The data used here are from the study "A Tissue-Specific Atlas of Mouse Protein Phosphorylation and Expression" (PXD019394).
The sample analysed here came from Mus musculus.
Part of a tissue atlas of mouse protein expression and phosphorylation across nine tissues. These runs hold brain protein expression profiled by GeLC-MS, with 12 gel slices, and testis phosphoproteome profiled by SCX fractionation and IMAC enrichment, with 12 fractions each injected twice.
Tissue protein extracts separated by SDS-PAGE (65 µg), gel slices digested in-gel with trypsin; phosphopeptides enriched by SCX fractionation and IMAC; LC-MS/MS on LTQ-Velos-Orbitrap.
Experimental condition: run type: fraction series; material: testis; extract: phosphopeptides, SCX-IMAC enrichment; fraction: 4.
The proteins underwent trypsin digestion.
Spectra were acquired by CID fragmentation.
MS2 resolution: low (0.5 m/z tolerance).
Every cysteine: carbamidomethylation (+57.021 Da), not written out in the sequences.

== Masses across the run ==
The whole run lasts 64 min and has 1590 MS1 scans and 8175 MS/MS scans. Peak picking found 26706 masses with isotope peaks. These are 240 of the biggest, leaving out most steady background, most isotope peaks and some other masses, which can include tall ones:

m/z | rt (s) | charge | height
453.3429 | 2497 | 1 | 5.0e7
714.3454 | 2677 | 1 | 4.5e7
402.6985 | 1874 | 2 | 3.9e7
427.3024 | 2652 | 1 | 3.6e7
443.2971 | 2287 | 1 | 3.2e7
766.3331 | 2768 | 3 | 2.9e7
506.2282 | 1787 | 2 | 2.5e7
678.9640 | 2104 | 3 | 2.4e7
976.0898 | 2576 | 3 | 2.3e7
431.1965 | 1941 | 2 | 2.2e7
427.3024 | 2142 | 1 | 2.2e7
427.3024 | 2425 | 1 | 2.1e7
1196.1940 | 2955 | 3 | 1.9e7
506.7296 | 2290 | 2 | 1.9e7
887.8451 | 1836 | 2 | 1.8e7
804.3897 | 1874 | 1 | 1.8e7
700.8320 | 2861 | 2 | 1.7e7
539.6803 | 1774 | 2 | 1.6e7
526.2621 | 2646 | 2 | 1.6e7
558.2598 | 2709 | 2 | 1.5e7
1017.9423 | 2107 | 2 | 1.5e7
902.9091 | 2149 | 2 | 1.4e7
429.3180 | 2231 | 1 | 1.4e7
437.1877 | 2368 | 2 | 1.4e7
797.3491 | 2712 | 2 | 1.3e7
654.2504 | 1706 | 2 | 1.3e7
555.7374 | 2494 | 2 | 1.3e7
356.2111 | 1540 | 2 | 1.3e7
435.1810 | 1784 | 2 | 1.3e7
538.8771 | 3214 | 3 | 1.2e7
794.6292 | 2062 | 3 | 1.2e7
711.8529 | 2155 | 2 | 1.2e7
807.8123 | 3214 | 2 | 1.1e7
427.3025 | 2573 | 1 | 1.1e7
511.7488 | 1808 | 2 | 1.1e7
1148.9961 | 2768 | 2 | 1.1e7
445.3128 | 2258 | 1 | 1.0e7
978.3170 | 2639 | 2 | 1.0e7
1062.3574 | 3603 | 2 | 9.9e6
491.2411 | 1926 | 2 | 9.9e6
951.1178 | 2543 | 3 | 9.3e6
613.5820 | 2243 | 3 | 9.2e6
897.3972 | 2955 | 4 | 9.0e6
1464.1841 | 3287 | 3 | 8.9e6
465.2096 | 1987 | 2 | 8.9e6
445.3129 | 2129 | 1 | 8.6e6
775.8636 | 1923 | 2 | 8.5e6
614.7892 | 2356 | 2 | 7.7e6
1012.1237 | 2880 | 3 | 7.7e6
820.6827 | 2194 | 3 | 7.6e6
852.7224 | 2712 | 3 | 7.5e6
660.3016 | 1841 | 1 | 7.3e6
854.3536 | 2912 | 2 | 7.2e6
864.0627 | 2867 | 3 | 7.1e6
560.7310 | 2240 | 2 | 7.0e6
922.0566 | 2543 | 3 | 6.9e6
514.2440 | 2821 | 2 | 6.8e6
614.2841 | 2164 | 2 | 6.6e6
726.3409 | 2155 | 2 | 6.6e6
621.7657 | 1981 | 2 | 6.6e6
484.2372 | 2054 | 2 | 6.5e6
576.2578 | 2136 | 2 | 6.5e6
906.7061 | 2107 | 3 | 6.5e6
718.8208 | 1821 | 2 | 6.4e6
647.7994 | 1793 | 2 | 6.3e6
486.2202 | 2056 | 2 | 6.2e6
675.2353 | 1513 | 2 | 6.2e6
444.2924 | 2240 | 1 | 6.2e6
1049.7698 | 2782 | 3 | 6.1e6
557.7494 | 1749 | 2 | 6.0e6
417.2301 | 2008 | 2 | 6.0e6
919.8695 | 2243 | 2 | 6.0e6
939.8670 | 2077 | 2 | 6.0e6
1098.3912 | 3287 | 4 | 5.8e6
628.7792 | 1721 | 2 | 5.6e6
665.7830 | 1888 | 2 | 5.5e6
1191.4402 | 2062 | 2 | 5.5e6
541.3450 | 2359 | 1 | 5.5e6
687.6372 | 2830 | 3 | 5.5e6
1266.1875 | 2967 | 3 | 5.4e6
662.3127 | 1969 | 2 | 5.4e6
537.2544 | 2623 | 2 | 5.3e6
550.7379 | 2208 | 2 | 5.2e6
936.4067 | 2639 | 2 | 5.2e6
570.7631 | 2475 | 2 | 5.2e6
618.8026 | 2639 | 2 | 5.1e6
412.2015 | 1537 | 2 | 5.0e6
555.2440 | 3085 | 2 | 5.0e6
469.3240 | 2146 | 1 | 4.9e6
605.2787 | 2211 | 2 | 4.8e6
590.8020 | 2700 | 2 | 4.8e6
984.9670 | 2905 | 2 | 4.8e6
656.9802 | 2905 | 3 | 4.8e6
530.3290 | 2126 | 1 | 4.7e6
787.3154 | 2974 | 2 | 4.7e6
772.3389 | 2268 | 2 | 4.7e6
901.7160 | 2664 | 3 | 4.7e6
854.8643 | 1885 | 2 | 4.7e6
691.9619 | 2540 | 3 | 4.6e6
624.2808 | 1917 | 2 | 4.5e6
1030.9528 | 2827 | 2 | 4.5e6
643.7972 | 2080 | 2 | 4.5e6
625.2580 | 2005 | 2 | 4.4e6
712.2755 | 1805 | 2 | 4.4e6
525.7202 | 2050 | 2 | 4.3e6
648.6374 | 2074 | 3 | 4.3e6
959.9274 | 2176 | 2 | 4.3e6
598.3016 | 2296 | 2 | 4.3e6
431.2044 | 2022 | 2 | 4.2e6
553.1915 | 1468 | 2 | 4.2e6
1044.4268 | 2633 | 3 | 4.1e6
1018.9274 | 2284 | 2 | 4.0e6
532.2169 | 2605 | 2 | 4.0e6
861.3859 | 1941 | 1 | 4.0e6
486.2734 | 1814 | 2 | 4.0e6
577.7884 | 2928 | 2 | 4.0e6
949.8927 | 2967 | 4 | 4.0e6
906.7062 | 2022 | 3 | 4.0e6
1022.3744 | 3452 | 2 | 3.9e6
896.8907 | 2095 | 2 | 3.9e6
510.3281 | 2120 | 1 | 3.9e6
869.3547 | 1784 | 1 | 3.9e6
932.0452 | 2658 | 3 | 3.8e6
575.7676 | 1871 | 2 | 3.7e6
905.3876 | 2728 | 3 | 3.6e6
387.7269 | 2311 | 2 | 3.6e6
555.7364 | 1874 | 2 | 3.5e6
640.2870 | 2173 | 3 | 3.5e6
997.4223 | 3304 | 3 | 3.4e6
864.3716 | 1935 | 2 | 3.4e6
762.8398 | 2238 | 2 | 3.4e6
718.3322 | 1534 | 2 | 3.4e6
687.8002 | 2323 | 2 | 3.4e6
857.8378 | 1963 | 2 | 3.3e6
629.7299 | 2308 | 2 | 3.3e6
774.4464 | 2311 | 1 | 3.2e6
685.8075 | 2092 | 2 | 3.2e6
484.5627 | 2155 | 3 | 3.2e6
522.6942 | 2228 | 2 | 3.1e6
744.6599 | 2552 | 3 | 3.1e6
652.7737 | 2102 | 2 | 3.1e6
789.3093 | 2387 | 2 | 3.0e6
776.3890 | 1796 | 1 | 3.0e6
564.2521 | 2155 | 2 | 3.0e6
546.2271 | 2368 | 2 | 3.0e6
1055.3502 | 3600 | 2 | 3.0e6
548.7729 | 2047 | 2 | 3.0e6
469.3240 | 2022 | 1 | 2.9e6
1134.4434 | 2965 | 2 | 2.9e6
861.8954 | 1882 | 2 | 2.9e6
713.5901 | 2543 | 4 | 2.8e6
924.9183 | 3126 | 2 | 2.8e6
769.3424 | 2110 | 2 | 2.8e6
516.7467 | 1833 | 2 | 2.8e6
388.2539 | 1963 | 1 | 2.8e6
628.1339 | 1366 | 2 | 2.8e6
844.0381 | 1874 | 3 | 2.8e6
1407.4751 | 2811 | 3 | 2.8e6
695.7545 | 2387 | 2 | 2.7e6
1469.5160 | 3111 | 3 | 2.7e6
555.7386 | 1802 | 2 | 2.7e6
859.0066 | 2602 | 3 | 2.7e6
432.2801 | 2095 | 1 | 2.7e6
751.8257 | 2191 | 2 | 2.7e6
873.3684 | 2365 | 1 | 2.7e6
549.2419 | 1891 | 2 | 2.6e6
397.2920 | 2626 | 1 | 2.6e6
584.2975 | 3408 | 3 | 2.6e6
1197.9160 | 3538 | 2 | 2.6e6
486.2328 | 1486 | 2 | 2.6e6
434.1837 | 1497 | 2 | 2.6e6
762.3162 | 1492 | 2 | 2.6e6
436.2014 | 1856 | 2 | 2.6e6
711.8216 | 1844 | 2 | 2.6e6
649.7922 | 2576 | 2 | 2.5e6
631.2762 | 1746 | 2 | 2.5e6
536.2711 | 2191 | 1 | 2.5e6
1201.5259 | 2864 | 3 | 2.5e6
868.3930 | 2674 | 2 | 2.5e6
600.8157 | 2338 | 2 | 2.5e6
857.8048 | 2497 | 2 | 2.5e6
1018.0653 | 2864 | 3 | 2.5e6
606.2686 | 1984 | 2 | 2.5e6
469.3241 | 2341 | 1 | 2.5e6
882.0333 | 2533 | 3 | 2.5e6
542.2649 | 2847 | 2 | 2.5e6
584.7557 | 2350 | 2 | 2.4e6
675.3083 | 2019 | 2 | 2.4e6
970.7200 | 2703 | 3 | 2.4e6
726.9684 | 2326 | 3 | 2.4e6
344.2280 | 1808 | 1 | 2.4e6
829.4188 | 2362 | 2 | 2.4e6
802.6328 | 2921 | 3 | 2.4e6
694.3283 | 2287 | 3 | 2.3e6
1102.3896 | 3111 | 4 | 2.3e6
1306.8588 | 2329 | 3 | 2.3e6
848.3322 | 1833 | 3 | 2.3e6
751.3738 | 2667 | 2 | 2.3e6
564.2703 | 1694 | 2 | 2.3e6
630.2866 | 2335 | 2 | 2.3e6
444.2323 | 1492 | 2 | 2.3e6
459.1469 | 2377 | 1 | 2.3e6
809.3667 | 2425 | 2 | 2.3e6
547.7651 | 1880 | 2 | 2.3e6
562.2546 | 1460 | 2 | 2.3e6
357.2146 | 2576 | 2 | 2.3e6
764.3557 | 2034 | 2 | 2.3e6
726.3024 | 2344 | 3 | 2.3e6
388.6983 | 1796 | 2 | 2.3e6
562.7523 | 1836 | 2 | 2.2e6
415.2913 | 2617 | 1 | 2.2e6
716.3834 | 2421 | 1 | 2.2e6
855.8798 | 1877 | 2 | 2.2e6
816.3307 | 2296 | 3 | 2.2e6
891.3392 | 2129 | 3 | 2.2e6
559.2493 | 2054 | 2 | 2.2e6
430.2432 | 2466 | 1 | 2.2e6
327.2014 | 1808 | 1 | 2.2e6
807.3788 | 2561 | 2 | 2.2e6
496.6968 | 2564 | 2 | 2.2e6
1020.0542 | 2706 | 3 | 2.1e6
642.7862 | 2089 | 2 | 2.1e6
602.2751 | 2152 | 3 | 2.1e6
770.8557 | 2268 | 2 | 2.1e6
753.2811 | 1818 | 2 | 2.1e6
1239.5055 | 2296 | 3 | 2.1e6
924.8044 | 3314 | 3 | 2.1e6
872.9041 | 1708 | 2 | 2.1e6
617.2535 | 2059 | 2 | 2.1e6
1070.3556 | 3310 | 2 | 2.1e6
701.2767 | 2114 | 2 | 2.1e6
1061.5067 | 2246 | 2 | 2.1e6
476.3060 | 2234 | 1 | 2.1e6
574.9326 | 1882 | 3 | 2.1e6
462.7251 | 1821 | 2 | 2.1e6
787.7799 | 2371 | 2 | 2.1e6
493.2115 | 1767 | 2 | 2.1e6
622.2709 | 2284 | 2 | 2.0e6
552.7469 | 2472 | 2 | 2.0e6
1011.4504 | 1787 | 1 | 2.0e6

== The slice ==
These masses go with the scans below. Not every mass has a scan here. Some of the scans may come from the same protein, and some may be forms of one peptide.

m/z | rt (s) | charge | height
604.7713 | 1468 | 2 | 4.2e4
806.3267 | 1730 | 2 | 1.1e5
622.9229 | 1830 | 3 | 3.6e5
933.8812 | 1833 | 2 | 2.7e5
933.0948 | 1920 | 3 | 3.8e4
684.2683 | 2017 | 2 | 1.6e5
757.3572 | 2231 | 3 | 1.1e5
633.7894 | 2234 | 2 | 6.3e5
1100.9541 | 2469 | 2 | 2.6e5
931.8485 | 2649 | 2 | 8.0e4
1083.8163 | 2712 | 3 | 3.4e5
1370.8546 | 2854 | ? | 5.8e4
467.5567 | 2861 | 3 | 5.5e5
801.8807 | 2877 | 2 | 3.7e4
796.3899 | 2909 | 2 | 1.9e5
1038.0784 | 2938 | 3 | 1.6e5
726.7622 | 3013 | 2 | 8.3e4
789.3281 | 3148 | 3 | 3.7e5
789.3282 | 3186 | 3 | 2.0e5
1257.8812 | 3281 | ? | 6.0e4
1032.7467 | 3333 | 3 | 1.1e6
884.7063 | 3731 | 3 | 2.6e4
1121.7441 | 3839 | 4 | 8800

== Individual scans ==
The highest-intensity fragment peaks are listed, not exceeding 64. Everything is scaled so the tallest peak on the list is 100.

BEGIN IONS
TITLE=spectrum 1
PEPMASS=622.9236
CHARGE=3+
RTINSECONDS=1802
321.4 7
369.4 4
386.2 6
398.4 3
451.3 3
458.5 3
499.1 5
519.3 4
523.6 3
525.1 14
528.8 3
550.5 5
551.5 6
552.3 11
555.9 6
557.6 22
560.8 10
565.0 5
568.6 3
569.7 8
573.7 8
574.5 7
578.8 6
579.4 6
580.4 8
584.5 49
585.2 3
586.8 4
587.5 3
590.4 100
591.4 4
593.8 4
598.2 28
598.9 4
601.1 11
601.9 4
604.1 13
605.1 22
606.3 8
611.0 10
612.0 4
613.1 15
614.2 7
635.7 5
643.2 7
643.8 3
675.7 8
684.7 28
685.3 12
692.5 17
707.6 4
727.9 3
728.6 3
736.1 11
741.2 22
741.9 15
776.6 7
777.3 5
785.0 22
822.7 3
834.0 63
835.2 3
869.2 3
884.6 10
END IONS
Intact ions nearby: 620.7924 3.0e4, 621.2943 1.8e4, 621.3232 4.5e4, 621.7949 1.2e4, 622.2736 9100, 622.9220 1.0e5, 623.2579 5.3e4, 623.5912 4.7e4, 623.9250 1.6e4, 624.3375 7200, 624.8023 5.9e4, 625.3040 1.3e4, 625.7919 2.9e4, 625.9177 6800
Assigned peaks:
mz,ion
601.1,y10^2
684.7,y11^2 +S[+79.9663]
741.2,y12^2 +I
834.0,y14^2 +NA
884.6,y15^2 +T
386.2,b4
692.5,y12-H3PO4^2
785.0,y14-H3PO4^2
613.1,b11-H3PO4^2
590.4,parent-H3PO4^3
Best match: VTNAIS[+79.9663]PES[+79.9663]S[+79.9663]PGVGRR
Posterior probability: 98%

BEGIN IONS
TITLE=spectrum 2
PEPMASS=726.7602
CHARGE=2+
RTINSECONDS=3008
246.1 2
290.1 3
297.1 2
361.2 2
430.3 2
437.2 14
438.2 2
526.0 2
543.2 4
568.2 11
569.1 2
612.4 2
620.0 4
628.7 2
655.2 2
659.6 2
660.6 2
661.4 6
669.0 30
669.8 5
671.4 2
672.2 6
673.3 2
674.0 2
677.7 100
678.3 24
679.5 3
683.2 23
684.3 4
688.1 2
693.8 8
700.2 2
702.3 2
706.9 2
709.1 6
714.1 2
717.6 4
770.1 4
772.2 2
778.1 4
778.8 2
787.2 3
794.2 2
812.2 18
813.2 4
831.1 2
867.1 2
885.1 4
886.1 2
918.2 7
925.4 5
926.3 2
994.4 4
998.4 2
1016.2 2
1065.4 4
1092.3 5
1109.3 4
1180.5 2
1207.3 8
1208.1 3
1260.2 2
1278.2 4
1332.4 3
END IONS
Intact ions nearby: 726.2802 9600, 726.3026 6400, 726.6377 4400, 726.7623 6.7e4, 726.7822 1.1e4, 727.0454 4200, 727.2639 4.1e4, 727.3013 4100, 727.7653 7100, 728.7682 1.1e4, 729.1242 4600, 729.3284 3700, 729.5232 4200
Assigned peaks:
mz,ion
290.1,y2 +DR
437.2,y3 +F
568.2,y4 +M
683.2,y5 +D
812.2,y6 +E
925.4,y7 +L
1092.3,y8 +S[+79.9663]
1207.3,y9 +D
661.4,y10^2 +N
770.1,b6
885.1,b7 +D
1016.2,b8 +M
1278.2,b10 +FD
794.2,y6-H2O
994.4,y8-H3PO4
1109.3,y9-H3PO4
430.3,b4-H3PO4
543.2,b5-H3PO4
672.2,b6-H3PO4
787.2,b7-H3PO4
867.1,b7-H2O
918.2,b8-H3PO4
1065.4,b9-H3PO4
1260.2,b10-H2O
677.7,parent-H3PO4^2
717.6,parent-H2O^2
438.2,y3+i
569.1,y4+i
673.3,b6-H3PO4+i
684.3,y5+i
813.2,y6+i
886.1,b7+i
926.3,y7+i
1208.1,y9+i
Best match: MNDS[+79.9663]LEDMFDR
Posterior probability: 99%

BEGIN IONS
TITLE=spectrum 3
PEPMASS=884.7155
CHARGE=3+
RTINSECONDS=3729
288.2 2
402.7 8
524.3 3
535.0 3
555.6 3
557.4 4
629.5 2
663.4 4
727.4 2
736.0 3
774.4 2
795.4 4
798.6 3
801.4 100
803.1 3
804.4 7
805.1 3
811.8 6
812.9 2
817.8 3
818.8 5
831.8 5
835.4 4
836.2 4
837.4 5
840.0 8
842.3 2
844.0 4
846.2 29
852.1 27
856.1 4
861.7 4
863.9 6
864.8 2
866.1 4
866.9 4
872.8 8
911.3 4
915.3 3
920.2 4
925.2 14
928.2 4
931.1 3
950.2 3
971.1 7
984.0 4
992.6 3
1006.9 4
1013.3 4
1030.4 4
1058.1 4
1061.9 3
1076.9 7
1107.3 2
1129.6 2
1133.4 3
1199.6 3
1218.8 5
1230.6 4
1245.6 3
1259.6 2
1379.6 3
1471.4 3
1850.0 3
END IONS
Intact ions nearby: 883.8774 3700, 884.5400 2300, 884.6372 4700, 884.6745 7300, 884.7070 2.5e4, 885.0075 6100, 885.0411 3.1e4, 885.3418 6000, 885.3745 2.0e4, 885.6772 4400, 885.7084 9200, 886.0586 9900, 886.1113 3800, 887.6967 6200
Assigned peaks: none
Best match: no peptide assigned

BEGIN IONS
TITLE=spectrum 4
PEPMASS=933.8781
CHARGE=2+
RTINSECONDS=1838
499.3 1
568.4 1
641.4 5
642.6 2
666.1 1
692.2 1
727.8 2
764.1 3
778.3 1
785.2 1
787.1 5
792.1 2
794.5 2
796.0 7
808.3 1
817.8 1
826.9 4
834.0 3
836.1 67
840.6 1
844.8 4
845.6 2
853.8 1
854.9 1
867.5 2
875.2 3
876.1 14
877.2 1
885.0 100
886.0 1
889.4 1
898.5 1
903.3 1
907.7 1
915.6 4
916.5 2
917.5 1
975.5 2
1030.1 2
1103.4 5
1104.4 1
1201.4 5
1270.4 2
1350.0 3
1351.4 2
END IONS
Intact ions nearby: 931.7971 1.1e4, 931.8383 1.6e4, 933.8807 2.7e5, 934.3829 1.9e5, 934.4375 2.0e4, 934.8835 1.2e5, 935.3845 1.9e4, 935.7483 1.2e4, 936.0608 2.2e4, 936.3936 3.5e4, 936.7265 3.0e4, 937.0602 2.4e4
Assigned peaks:
mz,ion
641.4,y6
975.5,y8 +S[+79.9663]S[+79.9663]
1201.4,y10 +PE
834.0,y14^2
1103.4,y10-H3PO4
1270.4,y11-H3PO4
568.4,b6-H3PO4
794.5,b8-H3PO4
885.0,parent-H3PO4^2
642.6,y6+i
Best match: VTNAIS[+79.9663]PES[+79.9663]S[+79.9663]PGVGRR
Posterior probability: 99%

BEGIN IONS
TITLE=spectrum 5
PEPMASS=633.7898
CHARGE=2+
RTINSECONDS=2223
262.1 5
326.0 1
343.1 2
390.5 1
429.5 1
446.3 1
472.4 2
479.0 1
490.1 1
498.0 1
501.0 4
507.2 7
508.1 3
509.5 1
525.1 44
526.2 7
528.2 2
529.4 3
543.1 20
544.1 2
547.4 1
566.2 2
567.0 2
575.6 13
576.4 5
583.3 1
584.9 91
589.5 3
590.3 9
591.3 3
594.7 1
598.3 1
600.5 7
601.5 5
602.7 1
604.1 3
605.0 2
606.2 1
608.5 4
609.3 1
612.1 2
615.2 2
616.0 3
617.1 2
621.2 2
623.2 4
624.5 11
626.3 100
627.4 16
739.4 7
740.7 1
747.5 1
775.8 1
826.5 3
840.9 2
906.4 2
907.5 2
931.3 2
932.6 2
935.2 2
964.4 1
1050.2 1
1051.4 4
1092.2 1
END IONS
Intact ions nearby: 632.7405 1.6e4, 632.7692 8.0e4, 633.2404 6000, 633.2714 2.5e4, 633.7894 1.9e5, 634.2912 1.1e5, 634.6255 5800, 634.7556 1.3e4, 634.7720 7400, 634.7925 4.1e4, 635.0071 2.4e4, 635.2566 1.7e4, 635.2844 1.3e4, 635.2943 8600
Assigned peaks:
mz,ion
262.1,y2 +SR
529.4,y5 +GPI
626.3,y6 +P
739.4,y7 +L
826.5,y8 +S
590.3,y11^2 +S[+79.9663]AD
528.2,b5
343.1,b4-H3PO4
543.1,b6-H3PO4
623.2,b6-H2O
907.5,b10-H3PO4
584.9,parent-H3PO4^2
624.5,parent-H2O^2
544.1,b6-H3PO4+i
627.4,y6+i
Best match: SS[+79.9663]ADSLPGPISR
Posterior probability: 60%
Other candidates: S[+79.9663]SADSLPGPISR (confidence 30%); SSADS[+79.9663]LPGPISR (confidence 10%)

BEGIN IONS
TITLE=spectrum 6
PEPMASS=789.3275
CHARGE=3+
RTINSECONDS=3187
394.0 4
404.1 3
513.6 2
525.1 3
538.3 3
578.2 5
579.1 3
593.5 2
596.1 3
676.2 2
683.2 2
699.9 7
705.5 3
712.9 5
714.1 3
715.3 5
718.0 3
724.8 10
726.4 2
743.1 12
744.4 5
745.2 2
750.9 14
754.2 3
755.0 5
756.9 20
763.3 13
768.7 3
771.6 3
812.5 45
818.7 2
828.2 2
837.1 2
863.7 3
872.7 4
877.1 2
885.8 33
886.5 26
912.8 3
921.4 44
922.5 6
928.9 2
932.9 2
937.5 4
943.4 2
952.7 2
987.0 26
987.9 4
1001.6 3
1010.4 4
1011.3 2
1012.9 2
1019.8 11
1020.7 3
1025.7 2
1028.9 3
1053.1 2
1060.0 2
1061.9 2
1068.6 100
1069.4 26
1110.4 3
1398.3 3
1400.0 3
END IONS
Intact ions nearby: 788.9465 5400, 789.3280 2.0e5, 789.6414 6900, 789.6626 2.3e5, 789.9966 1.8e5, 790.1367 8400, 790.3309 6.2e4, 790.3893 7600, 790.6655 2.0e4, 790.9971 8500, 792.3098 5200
Assigned peaks:
mz,ion
404.1,y4
699.9,y12^2
812.5,y14^2 +PK
885.8,y15^2 +F
921.4,y16^2 +A
987.0,y17^2 +M
1068.6,y18^2 +Y
394.0,b3 +TEY
525.1,b4 +M
596.1,b5 +A
743.1,b6 +F
1010.4,b17^2
1110.4,b19^2 +AE
763.3,y14-H3PO4^2
837.1,y15-H3PO4^2
872.7,y16-H3PO4^2
1019.8,y18-H3PO4^2
932.9,b16-H3PO4^2
756.9,parent-H3PO4^3
Best match: TEYMAFPKPFES[+79.9663]SSS[+79.9663]LGAEK
Posterior probability: 35%
Other candidates: TEYMAFPKPFES[+79.9663]SS[+79.9663]SLGAEK (confidence 30%); TEYMAFPKPFES[+79.9663]S[+79.9663]SSLGAEK (confidence 10%); TEYMAFPKPFESS[+79.9663]S[+79.9663]SLGAEK (confidence 10%)

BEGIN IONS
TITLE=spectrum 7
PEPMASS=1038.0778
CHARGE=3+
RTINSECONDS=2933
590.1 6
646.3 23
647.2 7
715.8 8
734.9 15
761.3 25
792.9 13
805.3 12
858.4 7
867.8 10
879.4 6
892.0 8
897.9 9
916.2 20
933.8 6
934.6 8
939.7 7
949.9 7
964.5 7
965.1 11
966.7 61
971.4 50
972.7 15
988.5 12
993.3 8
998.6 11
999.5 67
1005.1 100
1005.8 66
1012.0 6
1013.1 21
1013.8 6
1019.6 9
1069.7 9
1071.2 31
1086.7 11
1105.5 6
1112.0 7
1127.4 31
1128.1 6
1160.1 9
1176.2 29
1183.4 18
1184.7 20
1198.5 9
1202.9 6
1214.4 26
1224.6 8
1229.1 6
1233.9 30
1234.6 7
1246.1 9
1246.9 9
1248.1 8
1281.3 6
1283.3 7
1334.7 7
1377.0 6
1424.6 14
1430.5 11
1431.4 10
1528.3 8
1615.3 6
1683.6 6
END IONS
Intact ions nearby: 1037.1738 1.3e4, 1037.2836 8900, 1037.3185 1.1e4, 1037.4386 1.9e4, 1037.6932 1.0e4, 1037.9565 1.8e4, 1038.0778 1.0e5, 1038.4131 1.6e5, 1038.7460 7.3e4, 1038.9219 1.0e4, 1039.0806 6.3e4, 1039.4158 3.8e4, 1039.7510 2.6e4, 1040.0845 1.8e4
Assigned peaks:
mz,ion
646.3,y6
761.3,y7 +D
971.4,y9 +PI
792.9,y14^2
949.9,y16^2 +S[+79.9663]F
805.3,b6
1214.4,b9 +S[+79.9663]LE
1615.3,b12 +S[+79.9663]FS
892.0,b13^2 +S[+79.9663]
1013.8,b15^2 +M[+15.9949]P
1176.2,b18^2 +DPI
1105.5,y19-H3PO4^2
1234.6,y21-H3PO4^2
1430.5,b11-H3PO4
715.8,b11-H3PO4^2
916.2,b14-H3PO4^2
1127.4,b18-H3PO4^2
1334.7,b22-H3PO4^2
1071.2,b16^2 or y18^2
1233.9,b19^2 or b20-H3PO4^2
1005.8,parent-H3PO4^3
647.2,y6+i
1431.4,b11-H3PO4+i
Best match: RQFDEES[+79.9663]LES[+79.9663]FSS[+79.9663]M[+15.9949]PDPIDPTTVTK
Posterior probability: 45%
Other candidates: RQFDEES[+79.9663]LES[+79.9663]FS[+79.9663]SM[+15.9949]PDPIDPTTVTK (confidence 30%); RQFDEESLES[+79.9663]FS[+79.9663]S[+79.9663]M[+15.9949]PDPIDPTTVTK (confidence 15%)

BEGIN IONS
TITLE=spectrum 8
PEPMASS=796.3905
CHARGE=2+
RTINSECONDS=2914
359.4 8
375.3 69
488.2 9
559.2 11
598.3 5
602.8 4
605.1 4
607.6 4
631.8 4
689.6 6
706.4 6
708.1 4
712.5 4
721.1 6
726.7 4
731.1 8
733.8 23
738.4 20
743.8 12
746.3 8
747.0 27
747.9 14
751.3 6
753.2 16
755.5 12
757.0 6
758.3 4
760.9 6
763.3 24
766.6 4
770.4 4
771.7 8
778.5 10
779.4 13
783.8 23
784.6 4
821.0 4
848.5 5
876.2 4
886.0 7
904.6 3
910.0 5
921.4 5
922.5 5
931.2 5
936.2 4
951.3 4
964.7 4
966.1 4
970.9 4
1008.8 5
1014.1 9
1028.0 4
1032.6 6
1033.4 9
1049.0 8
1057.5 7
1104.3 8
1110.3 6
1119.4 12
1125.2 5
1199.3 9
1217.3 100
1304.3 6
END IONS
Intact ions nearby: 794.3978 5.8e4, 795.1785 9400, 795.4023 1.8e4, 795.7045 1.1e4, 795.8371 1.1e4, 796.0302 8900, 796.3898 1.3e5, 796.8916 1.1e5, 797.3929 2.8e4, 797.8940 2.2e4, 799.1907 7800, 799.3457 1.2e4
Assigned peaks:
mz,ion
375.3,y3 +SLR
488.2,y4 +I
559.2,y5 +A
755.5,y7 +PV
922.5,y8 +S[+79.9663]
1033.4,b10
1104.3,b11 +A
1217.3,b12 +I
1304.3,b13 +S
738.4,y7-NH3
1119.4,b12-H3PO4
1199.3,b12-H2O
Best match: [-17.0265]-QGLAETSS[+79.9663]PVAISLR
Posterior probability: 90%

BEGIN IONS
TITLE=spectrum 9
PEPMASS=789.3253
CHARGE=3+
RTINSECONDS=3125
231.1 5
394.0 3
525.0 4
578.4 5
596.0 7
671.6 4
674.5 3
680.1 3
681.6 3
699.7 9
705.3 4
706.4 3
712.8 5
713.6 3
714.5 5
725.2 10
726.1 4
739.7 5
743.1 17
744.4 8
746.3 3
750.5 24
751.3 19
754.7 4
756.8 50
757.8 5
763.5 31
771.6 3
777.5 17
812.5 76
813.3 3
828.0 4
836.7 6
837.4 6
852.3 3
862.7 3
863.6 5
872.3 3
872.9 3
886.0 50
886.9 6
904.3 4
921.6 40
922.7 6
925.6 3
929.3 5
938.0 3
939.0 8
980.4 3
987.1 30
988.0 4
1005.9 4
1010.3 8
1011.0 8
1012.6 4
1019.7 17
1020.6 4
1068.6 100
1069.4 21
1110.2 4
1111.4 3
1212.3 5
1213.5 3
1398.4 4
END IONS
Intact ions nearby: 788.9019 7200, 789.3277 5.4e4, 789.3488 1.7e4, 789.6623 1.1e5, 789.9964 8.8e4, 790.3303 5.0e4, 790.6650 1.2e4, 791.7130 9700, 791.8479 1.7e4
Assigned peaks:
mz,ion
1398.4,y12
699.7,y12^2
812.5,y14^2 +PK
886.0,y15^2 +F
921.6,y16^2 +A
987.1,y17^2 +M
1068.6,y18^2 +Y
231.1,b2 +TE
743.1,b6
671.6,b11^2
925.6,b15^2
938.0,y17-H3PO4^2
1019.7,y18-H3PO4^2
725.2,b6-H2O
763.5,y14-H3PO4^2 or y13^2
756.8,parent-H3PO4^3
726.1,b6-H2O+i
Best match: TEYMAFPKPFES[+79.9663]SSS[+79.9663]LGAEK
Posterior probability: 50%
Other candidates: TEYMAFPKPFES[+79.9663]SS[+79.9663]SLGAEK (confidence 30%); TEYMAFPKPFES[+79.9663]S[+79.9663]SSLGAEK (confidence 10%)

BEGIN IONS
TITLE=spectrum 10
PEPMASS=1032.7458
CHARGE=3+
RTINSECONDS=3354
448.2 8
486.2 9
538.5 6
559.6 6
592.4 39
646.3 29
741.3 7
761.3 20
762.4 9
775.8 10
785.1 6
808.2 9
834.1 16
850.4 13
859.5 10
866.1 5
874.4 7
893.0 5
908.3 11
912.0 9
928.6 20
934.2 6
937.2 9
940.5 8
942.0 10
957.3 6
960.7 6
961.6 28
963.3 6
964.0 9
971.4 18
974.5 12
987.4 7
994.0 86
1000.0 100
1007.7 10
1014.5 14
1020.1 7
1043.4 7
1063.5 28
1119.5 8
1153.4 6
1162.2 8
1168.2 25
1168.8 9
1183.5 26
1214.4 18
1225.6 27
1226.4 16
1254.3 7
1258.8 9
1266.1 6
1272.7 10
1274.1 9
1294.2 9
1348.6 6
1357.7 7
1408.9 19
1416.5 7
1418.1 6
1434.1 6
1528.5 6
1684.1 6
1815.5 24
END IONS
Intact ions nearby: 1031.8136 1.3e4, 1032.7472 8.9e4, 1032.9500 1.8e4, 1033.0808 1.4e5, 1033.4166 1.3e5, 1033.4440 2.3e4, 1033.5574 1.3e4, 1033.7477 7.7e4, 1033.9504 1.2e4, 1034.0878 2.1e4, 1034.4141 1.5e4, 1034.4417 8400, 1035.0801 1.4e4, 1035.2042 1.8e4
Assigned peaks:
mz,ion
448.2,y4
646.3,y6 +PT
761.3,y7 +D
874.4,y8 +I
971.4,y9 +P
486.2,y9^2
1183.5,y11 +PD
592.4,y11^2
741.3,y13^2 +S[+79.9663]M
942.0,y16^2 +S[+79.9663]FS
1214.4,b9
1528.5,b11 +S[+79.9663]F
808.2,b12^2 +S
1168.2,b18^2
775.8,y14-H2O^2
893.0,y16-H3PO4^2
1162.2,y20-H3PO4^2
1357.7,y23-H3PO4^2
987.4,b8-H3PO4
1815.5,b14-H3PO4
908.3,b14-H3PO4^2
1014.5,b16-H3PO4^2
1119.5,b18-H3PO4^2
1225.6,b20-H3PO4^2
1000.0,parent-H3PO4^3
762.4,y7+i
Best match: RQFDEES[+79.9663]LES[+79.9663]FSS[+79.9663]MPDPIDPTTVTK
Posterior probability: 45%
Other candidates: RQFDEES[+79.9663]LESFS[+79.9663]S[+79.9663]MPDPIDPTTVTK (confidence 35%); RQFDEES[+79.9663]LES[+79.9663]FS[+79.9663]SMPDPIDPTTVTK (confidence 15%)

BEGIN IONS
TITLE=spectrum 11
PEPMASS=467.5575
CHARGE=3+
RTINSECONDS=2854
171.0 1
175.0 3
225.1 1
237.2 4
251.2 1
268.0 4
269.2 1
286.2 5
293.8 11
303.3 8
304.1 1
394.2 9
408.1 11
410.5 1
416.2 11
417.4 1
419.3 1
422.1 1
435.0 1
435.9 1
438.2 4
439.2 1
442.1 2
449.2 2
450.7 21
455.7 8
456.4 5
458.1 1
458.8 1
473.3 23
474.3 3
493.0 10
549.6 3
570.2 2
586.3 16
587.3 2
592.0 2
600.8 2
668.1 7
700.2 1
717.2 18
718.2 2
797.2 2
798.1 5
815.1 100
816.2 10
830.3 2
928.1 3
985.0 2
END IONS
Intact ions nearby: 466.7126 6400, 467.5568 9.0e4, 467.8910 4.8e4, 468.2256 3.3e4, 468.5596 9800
Assigned peaks:
mz,ion
175.0,y1 +R
303.3,y2 +Q
416.2,y3 +I
473.3,y4 +G
237.2,y4^2
586.3,y5 +I
293.8,y5^2
668.1,b6
815.1,b7 +F
408.1,b7^2
493.0,b9^2 +IG
549.6,b10^2 +I
570.2,b6-H3PO4
717.2,b7-H3PO4
797.2,b7-H2O
798.1,b7-NH3
455.7,b8-H2O^2
417.4,y3+i
474.3,y4+i
587.3,y5+i
718.2,b7-H3PO4+i
816.2,b7+i
Best match: SLS[+79.9663]ADNFIGIQR
Posterior probability: 75%
Other candidates: S[+79.9663]LSADNFIGIQR (confidence 25%)

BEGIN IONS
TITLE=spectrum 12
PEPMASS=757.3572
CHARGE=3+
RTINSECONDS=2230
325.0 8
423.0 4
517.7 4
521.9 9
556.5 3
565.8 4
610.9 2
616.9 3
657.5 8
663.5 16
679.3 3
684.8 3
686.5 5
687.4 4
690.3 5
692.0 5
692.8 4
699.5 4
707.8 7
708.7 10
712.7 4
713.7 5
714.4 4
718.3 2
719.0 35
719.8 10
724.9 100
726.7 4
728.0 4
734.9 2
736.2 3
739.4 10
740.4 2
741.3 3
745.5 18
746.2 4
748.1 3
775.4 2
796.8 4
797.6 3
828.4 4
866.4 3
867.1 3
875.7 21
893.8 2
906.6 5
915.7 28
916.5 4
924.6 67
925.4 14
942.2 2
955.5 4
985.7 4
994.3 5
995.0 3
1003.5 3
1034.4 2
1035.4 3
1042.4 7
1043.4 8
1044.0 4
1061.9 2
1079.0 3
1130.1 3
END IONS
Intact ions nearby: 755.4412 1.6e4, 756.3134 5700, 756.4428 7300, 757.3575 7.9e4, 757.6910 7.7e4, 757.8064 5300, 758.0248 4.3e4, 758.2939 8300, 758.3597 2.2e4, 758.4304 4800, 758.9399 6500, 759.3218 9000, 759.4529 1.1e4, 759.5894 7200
Assigned peaks:
mz,ion
1042.4,y9
521.9,y9^2
924.6,y17^2
1043.4,y19^2 +GT[+79.9663]
1079.0,y20^2 +A
663.5,b13^2
728.0,b14^2 +E
955.5,b18^2
748.1,y14-H3PO4^2
915.7,y17-H2O^2
325.0,b4-H3PO4
565.8,b12-H3PO4^2
719.0,b14-H2O^2
875.7,y17-H3PO4^2 or y16^2
724.9,parent-H3PO4^3
Best match: IAGT[+79.9663]PGTGGRLS[+79.9663]PENNQVLTK
Posterior probability: 95%

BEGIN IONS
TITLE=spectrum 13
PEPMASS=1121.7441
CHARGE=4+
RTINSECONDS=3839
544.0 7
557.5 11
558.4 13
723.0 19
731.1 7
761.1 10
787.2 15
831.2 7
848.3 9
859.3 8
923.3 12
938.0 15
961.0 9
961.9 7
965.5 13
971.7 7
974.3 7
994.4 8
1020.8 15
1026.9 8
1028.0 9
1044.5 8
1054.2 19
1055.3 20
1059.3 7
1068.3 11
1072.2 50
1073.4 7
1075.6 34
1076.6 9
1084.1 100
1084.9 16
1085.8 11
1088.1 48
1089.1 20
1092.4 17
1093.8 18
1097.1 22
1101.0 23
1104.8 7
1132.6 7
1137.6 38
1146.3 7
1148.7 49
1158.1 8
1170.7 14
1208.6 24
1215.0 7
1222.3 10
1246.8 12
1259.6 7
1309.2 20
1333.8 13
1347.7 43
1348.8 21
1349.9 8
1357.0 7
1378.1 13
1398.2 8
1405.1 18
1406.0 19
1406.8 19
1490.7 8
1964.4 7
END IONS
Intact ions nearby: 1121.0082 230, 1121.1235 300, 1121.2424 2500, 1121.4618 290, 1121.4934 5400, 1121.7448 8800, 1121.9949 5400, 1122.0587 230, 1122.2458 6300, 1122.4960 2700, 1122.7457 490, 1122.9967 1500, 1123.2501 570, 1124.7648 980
Assigned peaks:
mz,ion
923.3,y8
761.1,y14^2
1084.1,y20^2
1148.7,y21^2 +E
1222.3,y22^2 +F
1406.0,y25^2 +S[+79.9663]SN
938.0,y25^3
1137.6,y30^3
1170.7,y31^3 +V
1208.6,y32^3 +N
1309.2,y35^3 +DAD
859.3,b8
1072.2,b10 +NV
1333.8,y12-NH3
1055.3,b10-NH3
1158.1,b21-H3PO4^2
1044.5,a10
558.4,y5 or b5
1075.6,y20-NH3^2 or y20-H2O^2
1097.1,parent-H3PO4^4
1073.4,b10+i
Best match: VSEQNDADNVS[+79.9663]VM[+15.9949]SVS[+79.9663]SNFEPFATDDLGNTVIHLDQALAR isolated at M+2
Posterior probability: 15%
Other candidates: VSEQNDADNVS[+79.9663]VM[+15.9949]SVSS[+79.9663]NFEPFATDDLGNTVIHLDQALAR isolated at M+2 (confidence 15%); VSEQNDADN[+0.9840]VSVM[+15.9949]S[+79.9663]VS[+79.9663]SNFEPFATDDLGNTVIHLDQALAR isolated at M+1 (confidence 10%); VSEQNDADNVSVM[+15.9949]S[+79.9663]VS[+79.9663]SNFEPFATDDLGNTVIHLDQALAR isolated at M+2 (confidence 10%)

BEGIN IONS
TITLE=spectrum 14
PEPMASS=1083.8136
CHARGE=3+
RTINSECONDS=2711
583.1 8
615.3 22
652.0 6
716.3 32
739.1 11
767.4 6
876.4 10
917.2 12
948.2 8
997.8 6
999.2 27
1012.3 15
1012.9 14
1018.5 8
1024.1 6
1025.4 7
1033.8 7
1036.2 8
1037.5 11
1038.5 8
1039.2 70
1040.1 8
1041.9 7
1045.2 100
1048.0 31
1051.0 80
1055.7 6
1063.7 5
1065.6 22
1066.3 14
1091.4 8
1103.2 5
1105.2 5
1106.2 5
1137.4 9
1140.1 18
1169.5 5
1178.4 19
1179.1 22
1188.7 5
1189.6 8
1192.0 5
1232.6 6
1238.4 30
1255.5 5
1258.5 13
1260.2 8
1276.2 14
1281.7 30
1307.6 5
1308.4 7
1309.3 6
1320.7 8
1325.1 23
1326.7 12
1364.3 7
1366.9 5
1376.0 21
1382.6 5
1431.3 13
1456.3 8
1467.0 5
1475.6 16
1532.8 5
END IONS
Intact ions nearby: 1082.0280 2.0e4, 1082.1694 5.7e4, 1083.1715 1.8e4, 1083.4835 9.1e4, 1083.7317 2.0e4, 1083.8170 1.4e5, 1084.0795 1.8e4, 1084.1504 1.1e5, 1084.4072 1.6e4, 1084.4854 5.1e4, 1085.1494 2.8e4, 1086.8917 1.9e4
Assigned peaks:
mz,ion
615.3,y5
716.3,y6 +T
876.4,y7 +C
948.2,y15^2
1048.0,y17^2 +SL
1140.1,y19^2 +AI
1189.6,y20^2 +V
1238.4,y21^2 +P
1281.7,y22^2 +S
1325.1,y23^2 +S
1376.0,y24^2 +T
1475.6,y26^2 +AE
1382.6,y11-NH3
999.2,y17-H3PO4^2
1055.7,y18-H3PO4^2
1276.2,y23-H3PO4^2
1431.3,y25-H2O^2
1178.4,b22-H2O^2 or b22-NH3^2
1326.7,y24-H3PO4^2 or a14
1051.0,parent-H3PO4^3
Best match: QGLAETSSPVAISLRS[+79.9663]DGS[+79.9663]ENLCTPQQSR isolated at M+1
Posterior probability: 25%
Other candidates: QGLAETSSPVAIS[+79.9663]LRSDGS[+79.9663]ENLCTPQQSR isolated at M+1 (confidence 25%); QGLAETSSPVAIS[+79.9663]LRS[+79.9663]DGSENLCTPQQSR isolated at M+1 (confidence 20%); QGLAETSSPVAISLRS[+79.9663]DGSENLCT[+79.9663]PQQSR isolated at M+1 (confidence 10%)

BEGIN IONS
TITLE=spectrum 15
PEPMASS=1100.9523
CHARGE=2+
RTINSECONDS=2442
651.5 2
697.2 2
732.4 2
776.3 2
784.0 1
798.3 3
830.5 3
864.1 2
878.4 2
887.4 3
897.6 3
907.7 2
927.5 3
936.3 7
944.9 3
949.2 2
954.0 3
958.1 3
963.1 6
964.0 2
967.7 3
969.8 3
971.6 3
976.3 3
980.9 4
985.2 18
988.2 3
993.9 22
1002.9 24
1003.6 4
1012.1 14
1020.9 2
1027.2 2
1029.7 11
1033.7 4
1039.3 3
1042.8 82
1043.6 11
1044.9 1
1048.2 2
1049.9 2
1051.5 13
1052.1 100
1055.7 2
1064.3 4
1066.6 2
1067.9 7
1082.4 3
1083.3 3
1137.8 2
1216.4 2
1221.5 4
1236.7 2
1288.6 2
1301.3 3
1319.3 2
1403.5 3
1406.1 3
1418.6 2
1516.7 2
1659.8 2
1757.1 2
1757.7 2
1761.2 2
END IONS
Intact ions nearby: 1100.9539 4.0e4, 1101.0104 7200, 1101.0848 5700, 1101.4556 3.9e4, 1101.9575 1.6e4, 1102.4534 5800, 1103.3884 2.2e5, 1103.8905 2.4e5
Assigned peaks:
mz,ion
897.6,y8
1064.3,y9 +S[+79.9663]
1403.5,y12 +S[+79.9663]AT
985.2,y17^2
798.3,b7
1418.6,y13-H3PO4
1659.8,y15-H3PO4
830.5,y15-H3PO4^2
1039.3,b10-H3PO4
1052.1,parent-H3PO4^2
Best match: ACPDLQLS[+79.9663]ATS[+79.9663]ISS[+79.9663]GPTKK
Posterior probability: 30%
Other candidates: ACPDLQLS[+79.9663]ATS[+79.9663]ISSGPT[+79.9663]KK (confidence 20%); ACPDLQLS[+79.9663]ATSIS[+79.9663]S[+79.9663]GPTKK (confidence 15%); ACPDLQLS[+79.9663]ATS[+79.9663]IS[+79.9663]SGPTKK (confidence 10%)

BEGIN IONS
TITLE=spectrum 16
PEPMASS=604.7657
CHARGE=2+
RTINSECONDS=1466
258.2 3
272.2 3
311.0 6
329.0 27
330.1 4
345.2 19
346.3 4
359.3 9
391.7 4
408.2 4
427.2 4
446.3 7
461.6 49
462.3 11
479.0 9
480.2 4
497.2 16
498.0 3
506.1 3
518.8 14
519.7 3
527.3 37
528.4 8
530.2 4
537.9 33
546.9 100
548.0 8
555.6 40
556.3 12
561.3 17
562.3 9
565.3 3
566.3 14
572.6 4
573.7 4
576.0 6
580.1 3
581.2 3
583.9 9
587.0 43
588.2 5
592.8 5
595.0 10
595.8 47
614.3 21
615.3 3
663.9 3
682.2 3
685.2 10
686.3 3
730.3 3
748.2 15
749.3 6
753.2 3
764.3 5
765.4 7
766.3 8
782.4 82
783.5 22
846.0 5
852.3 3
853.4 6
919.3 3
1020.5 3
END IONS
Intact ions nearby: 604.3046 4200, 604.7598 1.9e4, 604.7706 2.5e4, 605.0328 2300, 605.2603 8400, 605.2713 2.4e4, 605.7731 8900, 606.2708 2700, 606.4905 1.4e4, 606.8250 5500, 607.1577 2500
Assigned peaks:
mz,ion
272.2,y2 +PR
359.3,y3 +S
527.3,y5 +PA
614.3,y6 +S
685.2,y7 +A
782.4,y8 +P
853.4,y9 +A
1020.5,y10 +S[+79.9663]
595.0,b6
682.2,b7 +S
764.3,y8-H2O
765.4,y8-NH3
461.6,y10-H3PO4^2
258.2,b3-H3PO4
329.0,b4-H3PO4
506.1,b5-H2O
497.2,b6-H3PO4
919.3,b10-H2O
555.6,parent-H3PO4^2
595.8,parent-H2O^2
498.0,b6-H3PO4+i
528.4,y5+i
615.3,y6+i
686.3,y7+i
783.5,y8+i
Best match: TSS[+79.9663]APASPASPR
Posterior probability: 65%
Other candidates: TS[+79.9663]SAPASPASPR (confidence 20%); T[+79.9663]SSAPASPASPR (confidence 10%)

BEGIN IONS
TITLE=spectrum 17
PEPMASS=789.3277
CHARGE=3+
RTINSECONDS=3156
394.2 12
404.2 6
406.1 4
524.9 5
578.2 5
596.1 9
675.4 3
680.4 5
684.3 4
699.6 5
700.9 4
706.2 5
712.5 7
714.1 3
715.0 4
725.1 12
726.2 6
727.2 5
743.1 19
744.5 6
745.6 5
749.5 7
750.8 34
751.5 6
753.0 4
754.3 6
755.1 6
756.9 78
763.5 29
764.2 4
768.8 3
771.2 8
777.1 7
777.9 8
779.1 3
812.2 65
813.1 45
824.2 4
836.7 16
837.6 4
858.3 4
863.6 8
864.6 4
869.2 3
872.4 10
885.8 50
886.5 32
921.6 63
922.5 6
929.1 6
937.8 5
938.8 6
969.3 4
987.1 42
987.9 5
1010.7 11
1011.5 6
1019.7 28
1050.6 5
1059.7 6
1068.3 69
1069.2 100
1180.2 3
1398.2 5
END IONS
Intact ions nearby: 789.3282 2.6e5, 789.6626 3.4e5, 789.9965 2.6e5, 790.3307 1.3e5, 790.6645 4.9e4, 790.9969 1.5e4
Assigned peaks:
mz,ion
404.2,y4
684.3,y6 +S[+79.9663]L
771.2,y7 +S
858.3,y8 +S
699.6,y12^2
812.2,y14^2 +PK
885.8,y15^2 +F
921.6,y16^2 +A
987.1,y17^2 +M
1068.3,y18^2 +Y
394.2,b3 +TEY
596.1,b5 +MA
743.1,b6 +F
1010.7,b17^2
836.7,y15-H3PO4^2
872.4,y16-H3PO4^2
937.8,y17-H3PO4^2
1019.7,y18-H3PO4^2
725.1,b6-H2O
749.5,b13-H3PO4^2
763.5,y13^2 or y14-H3PO4^2
756.9,parent-H3PO4^3
726.2,b6-H2O+i
Best match: TEYMAFPKPFES[+79.9663]SSS[+79.9663]LGAEK
Posterior probability: 75%
Other candidates: TEYMAFPKPFES[+79.9663]SS[+79.9663]SLGAEK (confidence 15%)

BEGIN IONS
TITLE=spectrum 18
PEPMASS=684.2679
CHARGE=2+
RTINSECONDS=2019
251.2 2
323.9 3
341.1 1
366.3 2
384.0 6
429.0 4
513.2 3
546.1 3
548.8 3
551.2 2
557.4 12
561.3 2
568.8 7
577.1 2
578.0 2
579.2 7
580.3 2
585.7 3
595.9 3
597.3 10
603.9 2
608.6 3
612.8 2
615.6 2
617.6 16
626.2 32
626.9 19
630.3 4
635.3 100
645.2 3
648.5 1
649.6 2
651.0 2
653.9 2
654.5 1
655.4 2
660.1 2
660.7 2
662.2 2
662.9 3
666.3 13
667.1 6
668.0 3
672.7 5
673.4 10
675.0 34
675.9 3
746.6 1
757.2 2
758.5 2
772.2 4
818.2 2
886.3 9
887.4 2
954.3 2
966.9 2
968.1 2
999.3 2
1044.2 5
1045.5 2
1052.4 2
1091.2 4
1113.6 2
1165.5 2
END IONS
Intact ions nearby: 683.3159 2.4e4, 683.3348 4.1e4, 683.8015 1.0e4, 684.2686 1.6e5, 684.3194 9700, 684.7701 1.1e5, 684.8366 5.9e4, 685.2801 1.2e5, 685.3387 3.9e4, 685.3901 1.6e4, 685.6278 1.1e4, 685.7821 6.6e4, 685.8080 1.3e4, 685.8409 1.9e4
Assigned peaks:
mz,ion
513.2,y4
673.4,y5 +C
772.2,y6 +V
323.9,b3 +VGS[+79.9663]
617.6,b11^2
557.4,y10-H3PO4^2
585.7,y11-H3PO4^2
579.2,b6-NH3
597.3,b7-H3PO4
757.2,b8-H3PO4
999.3,b10-H3PO4
568.8,b11-H3PO4^2
886.3,y7 or b9-H3PO4
635.3,parent-H3PO4^2
675.0,parent-H2O^2
580.3,b6-NH3+i
Best match: VGS[+79.9663]GTNVCELHD
Posterior probability: 95%

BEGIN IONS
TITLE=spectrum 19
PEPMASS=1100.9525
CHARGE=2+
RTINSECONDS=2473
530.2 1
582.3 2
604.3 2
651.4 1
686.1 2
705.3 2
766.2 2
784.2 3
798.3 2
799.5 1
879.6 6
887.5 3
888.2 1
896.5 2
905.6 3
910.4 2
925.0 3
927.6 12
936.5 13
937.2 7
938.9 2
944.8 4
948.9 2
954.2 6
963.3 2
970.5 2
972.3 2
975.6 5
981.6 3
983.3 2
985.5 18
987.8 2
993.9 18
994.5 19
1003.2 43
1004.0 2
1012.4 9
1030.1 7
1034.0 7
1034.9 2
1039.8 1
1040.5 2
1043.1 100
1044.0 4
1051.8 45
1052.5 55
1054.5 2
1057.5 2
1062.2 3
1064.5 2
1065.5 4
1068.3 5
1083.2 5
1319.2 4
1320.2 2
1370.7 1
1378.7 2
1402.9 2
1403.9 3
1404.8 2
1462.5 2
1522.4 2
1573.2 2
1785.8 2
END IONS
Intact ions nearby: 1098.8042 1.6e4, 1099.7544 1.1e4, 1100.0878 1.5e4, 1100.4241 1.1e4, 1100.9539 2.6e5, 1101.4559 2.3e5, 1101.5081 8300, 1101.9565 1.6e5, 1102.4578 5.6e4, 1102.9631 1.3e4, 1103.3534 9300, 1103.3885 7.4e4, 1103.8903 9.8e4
Assigned peaks:
mz,ion
784.2,y7
1064.5,y9 +S[+79.9663]I
985.5,y17^2
1065.5,y18^2 +C
798.3,b7
799.5,y8-H3PO4
936.5,y17-H3PO4^2
1051.8,parent-H3PO4^2
Best match: ACPDLQLS[+79.9663]ATS[+79.9663]ISS[+79.9663]GPTKK
Posterior probability: 35%
Other candidates: ACPDLQLS[+79.9663]ATS[+79.9663]IS[+79.9663]SGPTKK (confidence 20%); ACPDLQLSAT[+79.9663]S[+79.9663]ISS[+79.9663]GPTKK (confidence 10%); ACPDLQLSAT[+79.9663]S[+79.9663]IS[+79.9663]SGPTKK (confidence 5%)

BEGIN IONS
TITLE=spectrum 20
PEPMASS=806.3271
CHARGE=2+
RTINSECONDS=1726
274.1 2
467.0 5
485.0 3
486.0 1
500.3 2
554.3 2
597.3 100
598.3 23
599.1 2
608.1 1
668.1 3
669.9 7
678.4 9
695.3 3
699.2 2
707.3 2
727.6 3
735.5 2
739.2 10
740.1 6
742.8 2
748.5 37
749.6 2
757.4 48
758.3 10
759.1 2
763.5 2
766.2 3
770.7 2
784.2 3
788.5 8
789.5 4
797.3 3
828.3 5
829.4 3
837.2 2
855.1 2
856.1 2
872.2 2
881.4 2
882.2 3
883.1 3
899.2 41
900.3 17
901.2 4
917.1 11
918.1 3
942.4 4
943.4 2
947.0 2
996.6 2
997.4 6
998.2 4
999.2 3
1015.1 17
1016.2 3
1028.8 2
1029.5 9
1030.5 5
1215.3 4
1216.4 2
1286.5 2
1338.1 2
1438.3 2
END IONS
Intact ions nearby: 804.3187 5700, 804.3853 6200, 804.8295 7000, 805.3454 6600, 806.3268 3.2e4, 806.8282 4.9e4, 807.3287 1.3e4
Assigned peaks:
mz,ion
274.1,y2 +VR
500.3,y4 +PE
597.3,y5 +P
828.3,y7 +AC
942.4,y8 +N
1029.5,y9 +S
1286.5,y12 +AGE
784.2,b8
855.1,b9 +A
1015.1,b10 +C
739.2,y6-H2O
678.4,y13-H3PO4^2
485.0,b6-H3PO4
766.2,b8-H2O
837.2,b9-H2O
917.1,b10-H3PO4
997.4,b10-H2O
757.4,parent-H3PO4^2
797.3,parent-H2O^2
598.3,y5+i
740.1,y6-H2O+i
829.4,y7+i
856.1,b9+i
918.1,b10-H3PO4+i
943.4,y8+i
1016.2,b10+i
1030.5,y9+i
Best match: ASS[+79.9663]AGESNACPPEVR
Posterior probability: 85%
Other candidates: AS[+79.9663]SAGESNACPPEVR (confidence 10%)

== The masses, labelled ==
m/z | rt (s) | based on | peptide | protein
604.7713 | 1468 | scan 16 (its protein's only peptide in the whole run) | TSS[+79.9663]APASPASPR (site uncertain) | Sh2b3 (rests on one peptide)
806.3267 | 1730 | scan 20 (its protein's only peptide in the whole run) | ASS[+79.9663]AGESNACPPEVR (site uncertain) | Plekhg1 (rests on one peptide)
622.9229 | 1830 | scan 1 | VTNAIS[+79.9663]PES[+79.9663]S[+79.9663]PGVGRR | Pcm1
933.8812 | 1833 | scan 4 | VTNAIS[+79.9663]PES[+79.9663]S[+79.9663]PGVGRR | Pcm1
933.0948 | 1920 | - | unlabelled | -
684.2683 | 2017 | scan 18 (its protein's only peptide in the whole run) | VGS[+79.9663]GTNVCELHD | Iftap (rests on one peptide)
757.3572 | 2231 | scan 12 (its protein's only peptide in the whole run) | IAGT[+79.9663]PGTGGRLS[+79.9663]PENNQVLTK | Taf12 (rests on one peptide)
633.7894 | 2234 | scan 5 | SS[+79.9663]ADSLPGPISR (site uncertain) | Ncoa5
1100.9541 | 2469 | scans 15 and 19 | ACPDLQLS[+79.9663]ATS[+79.9663]ISS[+79.9663]GPTKK (only a guess) | Pcm1, if the peptide is right
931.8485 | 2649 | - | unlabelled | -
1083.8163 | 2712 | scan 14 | QGLAETSSPVAISLRS[+79.9663]DGS[+79.9663]ENLCTPQQSR isolated at M+1 (only a guess) | Pcm1, if the peptide is right
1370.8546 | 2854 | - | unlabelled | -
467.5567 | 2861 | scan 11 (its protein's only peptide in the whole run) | SLS[+79.9663]ADNFIGIQR (site uncertain) | Ccnyl1 (rests on one peptide)
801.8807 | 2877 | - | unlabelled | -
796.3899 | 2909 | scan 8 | [-17.0265]-QGLAETSS[+79.9663]PVAISLR | Pcm1
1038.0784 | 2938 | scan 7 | RQFDEES[+79.9663]LES[+79.9663]FSS[+79.9663]M[+15.9949]PDPIDPTTVTK (site uncertain) | Pcm1
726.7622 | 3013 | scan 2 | MNDS[+79.9663]LEDMFDR | Rbbp8
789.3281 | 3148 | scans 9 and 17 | TEYMAFPKPFES[+79.9663]SSS[+79.9663]LGAEK (site uncertain) | Pcm1
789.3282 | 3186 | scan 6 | TEYMAFPKPFES[+79.9663]SSS[+79.9663]LGAEK (site uncertain) | Pcm1
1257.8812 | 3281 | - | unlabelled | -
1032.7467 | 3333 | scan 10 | RQFDEES[+79.9663]LES[+79.9663]FSS[+79.9663]MPDPIDPTTVTK (site uncertain) | Pcm1
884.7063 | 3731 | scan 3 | unlabelled | -
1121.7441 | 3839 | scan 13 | VSEQNDADNVS[+79.9663]VM[+15.9949]SVS[+79.9663]SNFEPFATDDLGNTVIHLDQALAR isolated at M+2 (only a guess) | Pcm1, if the peptide is right

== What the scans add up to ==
- Scans 1, 4, 6, 7, 8, 9, 10 and 17: 4 peptides of Pericentriolar material 1 protein (Pcm1, Q9R0L6). These scans cover residues 60-75, 852-866, 1171-1190 and 1248-1272 of its 2025 residues. Scans 13, 14, 15 and 19 may belong here too.